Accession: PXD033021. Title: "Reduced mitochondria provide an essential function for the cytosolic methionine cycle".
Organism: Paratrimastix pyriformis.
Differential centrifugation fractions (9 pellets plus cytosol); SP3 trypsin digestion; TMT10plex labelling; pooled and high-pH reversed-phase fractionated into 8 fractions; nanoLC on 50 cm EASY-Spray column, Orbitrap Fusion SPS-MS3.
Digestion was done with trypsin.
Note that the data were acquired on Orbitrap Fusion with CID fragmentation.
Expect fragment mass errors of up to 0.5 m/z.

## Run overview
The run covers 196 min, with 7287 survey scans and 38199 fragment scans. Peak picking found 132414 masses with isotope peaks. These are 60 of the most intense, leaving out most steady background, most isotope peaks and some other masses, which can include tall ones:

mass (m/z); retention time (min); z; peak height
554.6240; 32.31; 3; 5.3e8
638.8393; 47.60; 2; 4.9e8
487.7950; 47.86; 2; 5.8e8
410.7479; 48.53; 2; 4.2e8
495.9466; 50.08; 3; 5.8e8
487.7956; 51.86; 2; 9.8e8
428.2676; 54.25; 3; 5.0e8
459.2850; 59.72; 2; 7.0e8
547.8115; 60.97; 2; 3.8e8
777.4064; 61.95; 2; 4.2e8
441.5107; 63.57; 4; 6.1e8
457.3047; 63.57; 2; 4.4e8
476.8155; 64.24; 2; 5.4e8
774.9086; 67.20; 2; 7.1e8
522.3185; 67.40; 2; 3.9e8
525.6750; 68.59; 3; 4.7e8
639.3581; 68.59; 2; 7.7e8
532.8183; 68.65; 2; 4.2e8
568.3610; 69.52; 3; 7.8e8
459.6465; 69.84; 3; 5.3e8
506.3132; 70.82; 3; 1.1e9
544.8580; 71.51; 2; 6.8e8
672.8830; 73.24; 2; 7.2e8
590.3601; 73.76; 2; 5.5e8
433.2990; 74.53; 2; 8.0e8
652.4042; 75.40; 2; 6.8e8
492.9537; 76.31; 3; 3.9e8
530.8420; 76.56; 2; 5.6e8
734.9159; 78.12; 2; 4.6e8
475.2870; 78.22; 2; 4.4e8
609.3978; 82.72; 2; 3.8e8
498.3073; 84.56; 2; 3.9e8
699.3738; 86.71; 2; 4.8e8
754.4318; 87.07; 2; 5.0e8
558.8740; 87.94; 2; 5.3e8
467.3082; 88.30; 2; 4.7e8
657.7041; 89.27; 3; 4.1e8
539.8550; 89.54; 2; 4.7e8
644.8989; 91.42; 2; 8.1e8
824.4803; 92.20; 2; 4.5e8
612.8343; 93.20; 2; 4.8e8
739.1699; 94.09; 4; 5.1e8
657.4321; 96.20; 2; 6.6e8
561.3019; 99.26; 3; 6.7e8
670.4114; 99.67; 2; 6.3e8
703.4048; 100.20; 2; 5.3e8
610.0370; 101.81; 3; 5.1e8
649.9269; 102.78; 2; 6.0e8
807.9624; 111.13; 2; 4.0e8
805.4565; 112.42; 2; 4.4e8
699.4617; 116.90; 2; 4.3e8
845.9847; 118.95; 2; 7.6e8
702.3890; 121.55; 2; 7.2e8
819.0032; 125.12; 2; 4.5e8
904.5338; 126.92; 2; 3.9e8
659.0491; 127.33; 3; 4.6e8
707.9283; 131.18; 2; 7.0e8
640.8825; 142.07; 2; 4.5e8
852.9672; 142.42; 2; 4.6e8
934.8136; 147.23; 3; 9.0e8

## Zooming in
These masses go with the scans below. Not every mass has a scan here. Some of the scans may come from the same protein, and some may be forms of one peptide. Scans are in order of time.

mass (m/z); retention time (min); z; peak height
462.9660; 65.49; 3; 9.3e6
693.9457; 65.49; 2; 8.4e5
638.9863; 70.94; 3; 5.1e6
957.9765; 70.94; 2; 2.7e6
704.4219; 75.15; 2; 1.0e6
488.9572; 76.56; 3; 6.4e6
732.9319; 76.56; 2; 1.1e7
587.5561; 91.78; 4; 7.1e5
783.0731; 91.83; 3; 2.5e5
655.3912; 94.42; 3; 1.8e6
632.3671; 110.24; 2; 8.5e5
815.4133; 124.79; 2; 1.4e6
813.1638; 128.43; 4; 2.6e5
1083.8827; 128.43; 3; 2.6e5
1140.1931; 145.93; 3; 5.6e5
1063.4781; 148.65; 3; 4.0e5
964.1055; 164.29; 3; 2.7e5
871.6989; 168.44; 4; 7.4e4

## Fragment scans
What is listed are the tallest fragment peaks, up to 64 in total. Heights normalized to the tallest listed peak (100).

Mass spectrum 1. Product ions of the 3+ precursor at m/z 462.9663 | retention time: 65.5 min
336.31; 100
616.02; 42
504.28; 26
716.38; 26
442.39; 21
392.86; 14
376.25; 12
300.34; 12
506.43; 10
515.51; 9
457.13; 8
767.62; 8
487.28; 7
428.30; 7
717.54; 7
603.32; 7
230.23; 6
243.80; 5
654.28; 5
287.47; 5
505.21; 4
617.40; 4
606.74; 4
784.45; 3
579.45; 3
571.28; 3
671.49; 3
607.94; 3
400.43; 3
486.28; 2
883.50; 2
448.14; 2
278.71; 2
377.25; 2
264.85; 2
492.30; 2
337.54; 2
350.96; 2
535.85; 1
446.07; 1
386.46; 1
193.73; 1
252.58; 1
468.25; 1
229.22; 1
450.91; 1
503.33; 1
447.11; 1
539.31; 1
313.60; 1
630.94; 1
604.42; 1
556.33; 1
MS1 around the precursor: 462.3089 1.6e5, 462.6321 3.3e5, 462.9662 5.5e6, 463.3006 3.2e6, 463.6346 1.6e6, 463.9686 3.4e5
Peaks accounted for: b4 2+ at 336.31 | y2 at 504.28 | y4 at 716.38 | b6 2+ at 442.39 | b5 2+ at 392.86 | y1 at 376.25 | b7 2+ at 506.43 | precursor-H2O 3+ at 457.13 | y2-NH3 at 487.28 | y4 M+1 at 717.54 | y3 at 603.32 | y2 M+1 at 505.21 | b5 at 784.45 | b4 at 671.49 | y2-H2O at 486.28 | b6 at 883.50 | y1 M+1 at 377.25 | y3 M+1 at 604.42
Candidate peptides: {"(+229.16)-RVADLVQK(+229.16)": "confident"}

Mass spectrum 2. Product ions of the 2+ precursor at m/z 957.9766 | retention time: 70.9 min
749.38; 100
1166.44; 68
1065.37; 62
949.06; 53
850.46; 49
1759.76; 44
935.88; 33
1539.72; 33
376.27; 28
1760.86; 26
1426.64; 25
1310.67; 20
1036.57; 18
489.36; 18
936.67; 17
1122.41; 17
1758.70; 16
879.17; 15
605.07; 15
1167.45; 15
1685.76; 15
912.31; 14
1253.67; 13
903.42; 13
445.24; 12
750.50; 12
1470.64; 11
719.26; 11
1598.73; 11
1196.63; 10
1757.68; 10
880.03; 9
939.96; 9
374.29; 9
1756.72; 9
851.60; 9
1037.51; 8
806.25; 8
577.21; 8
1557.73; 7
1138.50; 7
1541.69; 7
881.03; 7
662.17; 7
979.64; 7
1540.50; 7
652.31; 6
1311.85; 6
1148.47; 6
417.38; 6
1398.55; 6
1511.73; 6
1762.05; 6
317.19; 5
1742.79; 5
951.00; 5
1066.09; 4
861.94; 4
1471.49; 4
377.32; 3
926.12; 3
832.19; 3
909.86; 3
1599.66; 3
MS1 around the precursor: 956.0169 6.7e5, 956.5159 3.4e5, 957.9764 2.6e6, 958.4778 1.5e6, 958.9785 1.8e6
Peaks accounted for: y4 at 749.38 | b10 at 1166.44 | b9 at 1065.37 | precursor-H2O 2+ at 949.06 | y5 at 850.46 | b13 at 1539.72 | y1 at 376.27 | b12 at 1426.64 | y10 at 1310.67 | y7 at 1036.57 | y2 at 489.36 | b10 M+1 at 1167.45 | y9 at 1253.67 | b3 at 445.24 | y4 M+1 at 750.50 | y11 at 1470.64 | b6 at 719.26 | y13 at 1598.73 | y8 at 1196.63 | b2 at 374.29 | y5 M+1 at 851.60 | y7 M+1 at 1037.51 | a4 at 577.21 | a10 at 1138.50 | b5 at 662.17 | y6 at 979.64 | y3 at 652.31 | y10 M+1 at 1311.85 | b10-H2O at 1148.47 | a3 at 417.38 | a12 at 1398.55 | a13 at 1511.73 | b1 at 317.19 | y11 M+1 at 1471.49 | y1 M+1 at 377.32 | y13 M+1 at 1599.66
Candidate peptides: {"(+229.16)-SGAC(+57.02)GGC(+57.02)GETPYLK(+229.16)": "confident"}

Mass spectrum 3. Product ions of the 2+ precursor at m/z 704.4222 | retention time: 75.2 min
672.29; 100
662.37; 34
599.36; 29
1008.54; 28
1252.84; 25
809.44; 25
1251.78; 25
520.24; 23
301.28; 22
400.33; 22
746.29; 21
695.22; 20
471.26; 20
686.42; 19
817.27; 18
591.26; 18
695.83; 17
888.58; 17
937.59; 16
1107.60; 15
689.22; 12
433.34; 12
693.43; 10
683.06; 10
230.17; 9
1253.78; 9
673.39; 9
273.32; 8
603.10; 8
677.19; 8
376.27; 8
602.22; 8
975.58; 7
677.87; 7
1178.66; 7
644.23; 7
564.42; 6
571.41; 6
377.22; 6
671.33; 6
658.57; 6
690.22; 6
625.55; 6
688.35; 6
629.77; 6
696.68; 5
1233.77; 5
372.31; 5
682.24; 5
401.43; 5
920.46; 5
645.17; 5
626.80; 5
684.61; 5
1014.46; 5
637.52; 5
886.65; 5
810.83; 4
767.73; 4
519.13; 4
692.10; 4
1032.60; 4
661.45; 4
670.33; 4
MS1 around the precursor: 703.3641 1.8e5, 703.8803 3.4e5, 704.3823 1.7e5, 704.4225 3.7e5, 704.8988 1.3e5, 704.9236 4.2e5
Peaks accounted for: y5 at 662.37 | b4 at 599.36 | y8 at 1008.54 | y6 at 809.44 | y3 at 520.24 | b1 at 301.28 | b2 at 400.33 | b5 at 746.29 | precursor-H2O 2+ at 695.22 | b3 at 471.26 | b6 at 817.27 | y4 at 591.26 | b7 at 888.58 | y7 at 937.59 | y9 at 1107.60 | y2 at 433.34 | a1 at 273.32 | y1 at 376.27 | b8 at 975.58 | y5-H2O at 644.23 | a4 at 571.41 | a2 at 372.31 | b2 M+1 at 401.43 | y7-NH3 at 920.46 | b9-H2O at 1014.46 | b9 at 1032.60
Candidate peptides: {"(+229.16)-AVAQFAASGK(+229.16)": "confident"}

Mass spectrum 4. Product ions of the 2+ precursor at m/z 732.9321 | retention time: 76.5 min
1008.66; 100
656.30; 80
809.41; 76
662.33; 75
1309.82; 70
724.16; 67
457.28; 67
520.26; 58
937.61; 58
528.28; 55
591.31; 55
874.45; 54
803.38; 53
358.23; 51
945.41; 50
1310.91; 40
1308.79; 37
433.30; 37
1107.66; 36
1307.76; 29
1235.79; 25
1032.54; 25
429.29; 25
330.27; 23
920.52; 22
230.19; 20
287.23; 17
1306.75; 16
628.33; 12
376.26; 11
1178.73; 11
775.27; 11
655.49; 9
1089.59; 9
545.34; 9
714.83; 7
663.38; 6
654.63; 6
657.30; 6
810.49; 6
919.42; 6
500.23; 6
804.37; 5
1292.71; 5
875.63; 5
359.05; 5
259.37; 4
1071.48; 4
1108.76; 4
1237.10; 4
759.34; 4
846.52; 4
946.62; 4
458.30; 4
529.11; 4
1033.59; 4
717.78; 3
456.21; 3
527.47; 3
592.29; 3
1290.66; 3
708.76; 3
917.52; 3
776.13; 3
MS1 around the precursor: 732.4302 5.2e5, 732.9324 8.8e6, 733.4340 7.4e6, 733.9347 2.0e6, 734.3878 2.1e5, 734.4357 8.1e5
Relative to scan 3, the neutral mass is about 57.02 Da heavier. Shared peaks include scan 3's y2, y3, y4, y5, y6, y7, y8 and y9. Moved by the same mass: that scan's b1 to 358.23 (b2 here), b2 to 457.28 (b3 here), b3 to 528.28 (b4 here), b4 to 656.30 (b5 here), b5 to 803.38 (b6 here).
Peaks accounted for: y8 at 1008.66 | b5 at 656.30 | y6 at 809.41 | y5 at 662.33 | precursor-H2O 2+ at 724.16 | b3 at 457.28 | y3 at 520.26 | y7 at 937.61 | b4 at 528.28 | y4 at 591.31 | b7 at 874.45 | b6 at 803.38 | b2 at 358.23 | b8 at 945.41 | y2 at 433.30 | y9 at 1107.66 | b9 at 1032.54 | a3 at 429.29 | a2 at 330.27 | y7-NH3 at 920.52 | b1 at 287.23 | a5 at 628.33 | y1 at 376.26 | y10 at 1178.73 | b10 or y9-H2O at 1089.59 | y9-H2O 2+ at 545.34 | y5 M+1 at 663.38 | b5 M+1 at 657.30 | y6 M+1 at 810.49 | y7-H2O at 919.42 | a4 at 500.23 | b6 M+1 at 804.37 | b7 M+1 at 875.63 | b2 M+1 at 359.05 | b10-H2O at 1071.48 | y9 M+1 at 1108.76 | a7 at 846.52 | b3 M+1 at 458.30 | b4 M+1 at 529.11 | b9 M+1 at 1033.59 | y4 M+1 at 592.29 | a8 at 917.52
Candidate peptides: {"(+229.16)-GAVAQFAASGK(+229.16)": "confident"}

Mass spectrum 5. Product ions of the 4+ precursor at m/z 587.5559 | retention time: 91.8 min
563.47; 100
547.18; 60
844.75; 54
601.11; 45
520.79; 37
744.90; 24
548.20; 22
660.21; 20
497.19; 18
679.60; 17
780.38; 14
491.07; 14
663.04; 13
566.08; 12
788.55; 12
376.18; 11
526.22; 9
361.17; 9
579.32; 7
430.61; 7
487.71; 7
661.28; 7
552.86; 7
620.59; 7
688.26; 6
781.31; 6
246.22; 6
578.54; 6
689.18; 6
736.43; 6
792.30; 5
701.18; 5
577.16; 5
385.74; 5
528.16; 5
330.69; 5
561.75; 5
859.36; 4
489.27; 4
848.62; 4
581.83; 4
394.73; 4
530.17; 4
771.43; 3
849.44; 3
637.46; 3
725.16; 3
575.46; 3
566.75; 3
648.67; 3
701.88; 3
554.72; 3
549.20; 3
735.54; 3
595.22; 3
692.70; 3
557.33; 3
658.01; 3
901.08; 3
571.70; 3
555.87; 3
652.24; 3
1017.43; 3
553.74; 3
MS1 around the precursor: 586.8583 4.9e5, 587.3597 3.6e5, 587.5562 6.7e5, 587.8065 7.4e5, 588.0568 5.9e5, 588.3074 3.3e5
Peaks accounted for: b14 3+ at 563.47 | y4 at 547.18 | b14 2+ at 844.75 | b15 3+ at 601.11 | b13 3+ at 520.79 | b12 2+ at 744.90 | y4 M+1 at 548.20 | y5 at 660.21 | b12 3+ at 497.19 | b11-H2O 2+ at 679.60 | b13 2+ at 780.38 | b12-H2O 3+ at 491.07 | b16 3+ at 663.04 | y6 at 788.55 | y3 at 361.17 | y5 M+1 at 661.28 | b11 2+ at 688.26 | y2 at 246.22 | y7 at 859.36 | b15 2+ at 901.08
Candidate peptides: {"(+229.16)-AALEAHHEDATLAQIWDAR": "confident"}

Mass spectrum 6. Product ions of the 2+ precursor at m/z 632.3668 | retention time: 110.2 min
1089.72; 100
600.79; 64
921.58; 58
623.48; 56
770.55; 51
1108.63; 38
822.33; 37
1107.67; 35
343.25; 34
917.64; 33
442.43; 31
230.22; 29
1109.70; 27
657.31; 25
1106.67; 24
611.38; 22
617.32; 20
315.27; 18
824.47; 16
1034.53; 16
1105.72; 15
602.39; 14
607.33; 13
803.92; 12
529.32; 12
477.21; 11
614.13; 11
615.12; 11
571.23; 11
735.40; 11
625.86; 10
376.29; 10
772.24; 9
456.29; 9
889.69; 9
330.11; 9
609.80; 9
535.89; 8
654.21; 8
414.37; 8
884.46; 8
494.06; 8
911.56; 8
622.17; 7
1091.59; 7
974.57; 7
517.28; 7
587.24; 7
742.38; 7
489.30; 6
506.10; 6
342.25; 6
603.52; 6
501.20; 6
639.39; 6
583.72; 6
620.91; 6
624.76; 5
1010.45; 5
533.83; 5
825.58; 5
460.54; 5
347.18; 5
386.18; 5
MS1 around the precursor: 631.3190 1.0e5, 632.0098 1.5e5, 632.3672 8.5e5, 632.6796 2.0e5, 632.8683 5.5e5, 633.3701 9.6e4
Peaks accounted for: b8 at 1089.72 | y8 at 921.58 | precursor-H2O 2+ at 623.48 | b5 at 770.55 | y7 at 822.33 | b1 at 343.25 | b6 at 917.64 | b2 at 442.43 | b4 at 657.31 | a1 at 315.27 | y5 at 607.33 | b3 at 529.32 | y4-NH3 at 477.21 | y6 at 735.40 | y3-NH3 at 330.11 | a2 at 414.37 | b7 at 974.57 | a3 at 501.20 | b4-H2O at 639.39 | y3 at 347.18
Candidate peptides: {"(+229.16)-LVSQLFGDR": "confident"}

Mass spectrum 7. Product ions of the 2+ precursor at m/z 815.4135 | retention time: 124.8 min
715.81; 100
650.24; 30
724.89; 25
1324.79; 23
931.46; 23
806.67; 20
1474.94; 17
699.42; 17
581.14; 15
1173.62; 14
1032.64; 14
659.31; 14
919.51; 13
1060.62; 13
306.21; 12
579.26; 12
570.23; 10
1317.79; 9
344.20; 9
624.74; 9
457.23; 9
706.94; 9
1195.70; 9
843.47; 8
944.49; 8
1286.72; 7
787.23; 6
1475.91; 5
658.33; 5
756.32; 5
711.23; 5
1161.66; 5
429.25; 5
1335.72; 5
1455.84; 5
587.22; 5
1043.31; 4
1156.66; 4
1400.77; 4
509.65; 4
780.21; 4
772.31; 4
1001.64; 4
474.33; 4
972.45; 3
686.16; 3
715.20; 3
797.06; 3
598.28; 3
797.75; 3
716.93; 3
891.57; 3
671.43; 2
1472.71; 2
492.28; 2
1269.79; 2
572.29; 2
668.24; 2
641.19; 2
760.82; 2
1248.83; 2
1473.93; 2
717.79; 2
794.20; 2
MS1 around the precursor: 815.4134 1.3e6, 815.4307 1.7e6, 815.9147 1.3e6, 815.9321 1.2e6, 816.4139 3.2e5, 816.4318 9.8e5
Peaks accounted for: precursor-H2O 2+ at 806.67 | b11-H2O at 1317.79 | b2-NH3 at 457.23 | b6 at 843.47 | b7 at 944.49 | y7 at 787.23 | b4 at 658.33 | b9 at 1161.66 | b11 at 1335.72 | b3 at 587.22 | y10 at 1043.31 | y11 at 1156.66 | b5 at 772.31 | b8 at 1001.64 | b2 at 474.33 | y9 at 972.45 | y6 at 686.16 | y12 at 1269.79 | y6-H2O at 668.24
Candidate peptides: {"(+229.16)-MIIANATGC(+57.02)SSIY": "probable"}

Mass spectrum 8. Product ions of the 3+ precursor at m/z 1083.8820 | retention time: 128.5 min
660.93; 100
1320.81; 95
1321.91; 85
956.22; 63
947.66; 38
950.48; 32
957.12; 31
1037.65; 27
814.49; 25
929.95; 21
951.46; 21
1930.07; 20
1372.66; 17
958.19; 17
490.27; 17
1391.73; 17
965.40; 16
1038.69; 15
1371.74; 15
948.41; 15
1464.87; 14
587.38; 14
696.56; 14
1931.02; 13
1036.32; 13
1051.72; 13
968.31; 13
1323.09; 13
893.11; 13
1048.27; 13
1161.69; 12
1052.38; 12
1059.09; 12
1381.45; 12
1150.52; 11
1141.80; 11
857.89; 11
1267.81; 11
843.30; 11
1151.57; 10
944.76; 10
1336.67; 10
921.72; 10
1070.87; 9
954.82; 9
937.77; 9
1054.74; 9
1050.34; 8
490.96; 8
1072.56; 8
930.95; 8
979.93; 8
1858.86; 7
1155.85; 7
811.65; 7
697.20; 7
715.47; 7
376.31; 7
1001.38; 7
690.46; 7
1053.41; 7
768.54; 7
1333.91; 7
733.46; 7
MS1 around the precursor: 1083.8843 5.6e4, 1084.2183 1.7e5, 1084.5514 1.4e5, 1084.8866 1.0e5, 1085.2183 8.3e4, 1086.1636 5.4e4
Peaks accounted for: y9 2+ at 660.93 | y9 at 1320.81 | y9 M+1 at 1321.91 | y6 at 950.48 | y7 at 1037.65 | b13 2+ at 814.49 | b16 2+ at 929.95 | y6 M+1 at 951.46 | b17 at 1930.07 | y2 or b2 at 490.27 | y10 at 1391.73 | b17 2+ at 965.40 | y7 M+1 at 1038.69 | b24-H2O 2+ or y24-H2O 2+ at 1371.74 | b12 at 1464.87 | y10 2+ at 696.56 | b17 M+1 at 1931.02 | b20 2+ at 1150.52 | b20-H2O 2+ at 1141.80 | b14 2+ at 857.89 | b16 at 1858.86 | y1 at 376.31 | y4 at 690.46 | y12 2+ at 768.54
Candidate peptides: {"(+229.16)-M(+15.99)IIANATGC(+57.02)SSIYSGSAPWSPYTVNK(+229.16)": "probable"}

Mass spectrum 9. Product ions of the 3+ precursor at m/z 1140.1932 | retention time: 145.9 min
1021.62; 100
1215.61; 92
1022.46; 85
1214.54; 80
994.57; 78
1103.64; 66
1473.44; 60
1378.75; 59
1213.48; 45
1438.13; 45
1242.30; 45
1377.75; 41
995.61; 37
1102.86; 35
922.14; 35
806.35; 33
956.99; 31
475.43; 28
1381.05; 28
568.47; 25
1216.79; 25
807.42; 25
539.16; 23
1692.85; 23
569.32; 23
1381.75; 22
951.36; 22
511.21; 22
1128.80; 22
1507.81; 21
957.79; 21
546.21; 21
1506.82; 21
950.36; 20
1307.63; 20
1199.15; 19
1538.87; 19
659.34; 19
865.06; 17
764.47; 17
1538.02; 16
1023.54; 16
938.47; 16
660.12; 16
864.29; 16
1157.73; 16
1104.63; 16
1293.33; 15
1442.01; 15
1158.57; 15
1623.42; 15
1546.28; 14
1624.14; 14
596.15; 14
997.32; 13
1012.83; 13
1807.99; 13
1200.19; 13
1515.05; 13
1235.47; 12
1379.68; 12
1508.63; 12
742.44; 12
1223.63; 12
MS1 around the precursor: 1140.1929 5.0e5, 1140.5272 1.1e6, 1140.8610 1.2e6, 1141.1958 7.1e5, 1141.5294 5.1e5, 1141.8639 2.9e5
Peaks accounted for: b8 or b17 2+ at 1021.62 | y11 at 1214.54 | y9 at 994.57 | b20 2+ at 1213.48 | y12 at 1377.75 | y9 M+1 at 995.61 | b18 2+ at 1102.86 | y7 at 806.35 | b16 2+ at 956.99 | y4 at 475.43 | b23 2+ at 1381.05 | b3 at 539.16 | b8 2+ or a3 at 511.21 | y13 M+1 at 1507.81 | y5 at 546.21 | y13 at 1506.82 | b7 at 950.36 | y6 at 659.34 | b6 at 764.47 | y28 2+ at 1538.02 | b14 2+ at 864.29 | y10 at 1157.73 | b4 at 596.15 | y22 2+ at 1235.47 | b12 2+ at 742.44 | b10 at 1223.63
Candidate peptides: {"(+229.16)-DGHGPAWAN(+0.98)SLFEDNAEYGYGMFLATAQR": "possible", "(+229.16)-DGHGPAWANSLFEDN(+0.98)AEYGYGMFLATAQR": "unlikely"}

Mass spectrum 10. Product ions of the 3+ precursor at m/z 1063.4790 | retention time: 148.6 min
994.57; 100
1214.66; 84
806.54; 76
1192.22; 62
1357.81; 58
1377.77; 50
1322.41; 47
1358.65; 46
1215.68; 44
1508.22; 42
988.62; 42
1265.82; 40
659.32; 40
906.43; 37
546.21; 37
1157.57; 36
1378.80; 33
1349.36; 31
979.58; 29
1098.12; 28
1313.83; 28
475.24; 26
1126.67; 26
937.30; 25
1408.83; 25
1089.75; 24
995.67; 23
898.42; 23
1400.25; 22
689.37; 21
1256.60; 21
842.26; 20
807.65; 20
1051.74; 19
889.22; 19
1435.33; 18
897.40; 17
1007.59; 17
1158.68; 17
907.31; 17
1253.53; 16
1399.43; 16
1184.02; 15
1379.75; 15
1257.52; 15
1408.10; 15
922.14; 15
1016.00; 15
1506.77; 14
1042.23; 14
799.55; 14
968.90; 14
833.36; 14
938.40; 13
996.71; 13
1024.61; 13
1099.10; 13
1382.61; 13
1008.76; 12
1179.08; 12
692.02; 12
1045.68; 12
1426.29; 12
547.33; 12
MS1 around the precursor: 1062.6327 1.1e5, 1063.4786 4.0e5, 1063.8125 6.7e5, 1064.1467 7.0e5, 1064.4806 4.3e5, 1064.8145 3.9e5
Peaks accounted for: y9 at 994.57 | y11 at 1214.66 | y7 or b15 2+ at 806.54 | b22 2+ at 1192.22 | b25 2+ at 1357.81 | y12 at 1377.77 | b24 2+ at 1322.41 | y11 M+1 at 1215.68 | b23 2+ at 1265.82 | y6 at 659.32 | b9 or b17 2+ at 906.43 | y5 at 546.21 | y10 at 1157.57 | y12 M+1 at 1378.80 | b20 2+ at 1098.12 | y4 at 475.24 | b21 2+ at 1126.67 | y8 at 937.30 | y9 M+1 at 995.67 | y12 2+ at 689.37 | b23-H2O 2+ at 1256.60 | b16 2+ at 842.26 | b17-H2O 2+ at 897.40 | b19-H2O 2+ at 1007.59 | y10 M+1 at 1158.68 | b12 at 1253.53 | b26 2+ at 1408.10 | y13 at 1506.77 | y18 2+ at 1042.23 | y17 2+ at 968.90 | y8 M+1 at 938.40 | b13 at 1382.61 | b13 2+ at 692.02 | y5 M+1 at 547.33
Candidate peptides: {"DGHGPAWANSLFEDNAEYGYGMFLATAQR": "confident"}

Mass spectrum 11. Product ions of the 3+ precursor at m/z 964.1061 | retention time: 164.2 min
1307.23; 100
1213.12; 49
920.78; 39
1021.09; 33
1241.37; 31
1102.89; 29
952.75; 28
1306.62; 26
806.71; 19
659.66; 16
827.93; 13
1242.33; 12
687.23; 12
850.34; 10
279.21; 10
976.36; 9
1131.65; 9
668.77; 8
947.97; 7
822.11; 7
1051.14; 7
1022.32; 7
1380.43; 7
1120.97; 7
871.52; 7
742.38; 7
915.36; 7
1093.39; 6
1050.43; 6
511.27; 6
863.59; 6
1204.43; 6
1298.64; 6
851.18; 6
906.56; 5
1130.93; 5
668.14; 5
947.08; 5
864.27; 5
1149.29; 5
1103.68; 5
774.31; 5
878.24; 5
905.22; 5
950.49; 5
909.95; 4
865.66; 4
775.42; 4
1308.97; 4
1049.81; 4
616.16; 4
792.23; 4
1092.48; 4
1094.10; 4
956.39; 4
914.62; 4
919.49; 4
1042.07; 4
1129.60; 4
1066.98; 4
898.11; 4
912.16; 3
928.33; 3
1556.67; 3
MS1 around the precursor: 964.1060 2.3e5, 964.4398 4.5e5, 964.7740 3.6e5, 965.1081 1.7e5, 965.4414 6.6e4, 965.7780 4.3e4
Peaks accounted for: b15 2+ at 920.78 | b17 2+ at 1021.09 | b21 2+ at 1241.37 | b18 2+ at 1102.89 | b22 2+ at 1306.62 | b13 2+ at 806.71 | y6 at 687.23 | y7 at 850.34 | y2 at 279.21 | y9 at 1050.43 | y7 M+1 at 851.18 | b19 2+ at 1130.93 | b7 at 950.49 | b16 2+ at 956.39
Candidate peptides: {"(+229.16)-DGHGPAWANSLFEDNAEYGYGMFL": "confident"}

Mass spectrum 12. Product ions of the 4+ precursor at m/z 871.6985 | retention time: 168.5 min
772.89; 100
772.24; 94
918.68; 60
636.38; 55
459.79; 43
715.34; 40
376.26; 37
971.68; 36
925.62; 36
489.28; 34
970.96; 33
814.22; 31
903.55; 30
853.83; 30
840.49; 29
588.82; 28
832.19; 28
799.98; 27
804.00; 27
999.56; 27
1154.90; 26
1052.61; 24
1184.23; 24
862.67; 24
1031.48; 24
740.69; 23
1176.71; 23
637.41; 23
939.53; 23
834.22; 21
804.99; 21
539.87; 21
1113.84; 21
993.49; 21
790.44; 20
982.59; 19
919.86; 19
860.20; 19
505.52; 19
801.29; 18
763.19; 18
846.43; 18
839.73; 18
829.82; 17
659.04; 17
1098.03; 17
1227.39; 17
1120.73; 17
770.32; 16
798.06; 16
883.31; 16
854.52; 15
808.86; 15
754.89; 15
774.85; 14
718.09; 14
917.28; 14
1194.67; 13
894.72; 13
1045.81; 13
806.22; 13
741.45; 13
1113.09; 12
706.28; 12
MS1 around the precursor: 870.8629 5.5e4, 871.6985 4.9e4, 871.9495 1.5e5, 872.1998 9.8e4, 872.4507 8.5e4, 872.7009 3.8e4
Peaks accounted for: y6 at 918.68 | y3 at 636.38 | y6 2+ at 459.79 | b5 at 715.34 | y1 at 376.26 | y2 at 489.28 | y16 2+ at 970.96 | b14 2+ at 903.55 | y9 2+ at 588.82 | y9 at 1176.71 | y3 M+1 at 637.41 | b16 2+ at 982.59 | y6 M+1 at 919.86 | b18 2+ at 1098.03 | y20 2+ at 1194.67 | y19 2+ at 1113.09
Candidate peptides: {"(+229.16)-DLGSIFM(+15.99)SYGNIYVASC(+57.02)AIGSNPGQFLK(+229.16)": "probable"}

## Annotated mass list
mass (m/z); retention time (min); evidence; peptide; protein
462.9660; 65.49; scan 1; (+229.16)-RVADLVQK(+229.16); Pyruvate:ferredoxin oxidoreductase (A0ABQ8UHW7)
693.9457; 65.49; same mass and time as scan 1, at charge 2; (+229.16)-RVADLVQK(+229.16); Pyruvate:ferredoxin oxidoreductase (A0ABQ8UHW7)
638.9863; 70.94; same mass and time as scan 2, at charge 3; (+229.16)-SGAC(+57.02)GGC(+57.02)GETPYLK(+229.16); Pyruvate:ferredoxin oxidoreductase (A0ABQ8UHW7)
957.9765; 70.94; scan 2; (+229.16)-SGAC(+57.02)GGC(+57.02)GETPYLK(+229.16); Pyruvate:ferredoxin oxidoreductase (A0ABQ8UHW7)
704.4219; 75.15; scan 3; (+229.16)-AVAQFAASGK(+229.16); Pyruvate:ferredoxin oxidoreductase (A0ABQ8UHW7)
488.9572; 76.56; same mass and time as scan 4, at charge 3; (+229.16)-GAVAQFAASGK(+229.16); Pyruvate:ferredoxin oxidoreductase (A0ABQ8UHW7)
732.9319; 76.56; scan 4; (+229.16)-GAVAQFAASGK(+229.16); Pyruvate:ferredoxin oxidoreductase (A0ABQ8UHW7)
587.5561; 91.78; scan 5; (+229.16)-AALEAHHEDATLAQIWDAR; Pyruvate:ferredoxin oxidoreductase (A0ABQ8UHW7)
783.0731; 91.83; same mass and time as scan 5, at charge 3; (+229.16)-AALEAHHEDATLAQIWDAR; Pyruvate:ferredoxin oxidoreductase (A0ABQ8UHW7)
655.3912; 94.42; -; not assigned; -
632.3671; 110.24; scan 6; (+229.16)-LVSQLFGDR; Pyruvate:ferredoxin oxidoreductase (A0ABQ8UHW7)
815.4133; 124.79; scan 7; (+229.16)-MIIANATGC(+57.02)SSIY; Pyruvate:ferredoxin oxidoreductase (A0ABQ8UHW7)
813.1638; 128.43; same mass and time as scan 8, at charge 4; (+229.16)-M(+15.99)IIANATGC(+57.02)SSIYSGSAPWSPYTVNK(+229.16); Pyruvate:ferredoxin oxidoreductase (A0ABQ8UHW7)
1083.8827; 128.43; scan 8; (+229.16)-M(+15.99)IIANATGC(+57.02)SSIYSGSAPWSPYTVNK(+229.16); Pyruvate:ferredoxin oxidoreductase (A0ABQ8UHW7)
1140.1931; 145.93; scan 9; (+229.16)-DGHGPAWAN(+0.98)SLFEDNAEYGYGMFLATAQR (uncertain); Pyruvate:ferredoxin oxidoreductase (A0ABQ8UHW7), if the peptide is right
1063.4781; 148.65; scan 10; DGHGPAWANSLFEDNAEYGYGMFLATAQR; Pyruvate:ferredoxin oxidoreductase (A0ABQ8UHW7)
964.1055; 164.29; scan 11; (+229.16)-DGHGPAWANSLFEDNAEYGYGMFL; Pyruvate:ferredoxin oxidoreductase (A0ABQ8UHW7)
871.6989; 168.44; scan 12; (+229.16)-DLGSIFM(+15.99)SYGNIYVASC(+57.02)AIGSNPGQFLK(+229.16); Pyruvate:ferredoxin oxidoreductase (A0ABQ8UHW7)

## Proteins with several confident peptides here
- Scans 1, 2, 3, 4, 5, 6, 7, 8, 10, 11 and 12: 11 peptides of Pyruvate:ferredoxin oxidoreductase (PAPYR_5359, A0ABQ8UHW7). These scans cover residues 815-892, 895-902, 939-957, 1016-1026 and 1032-1059 of its 1200 residues. Scan 9 may belong here too.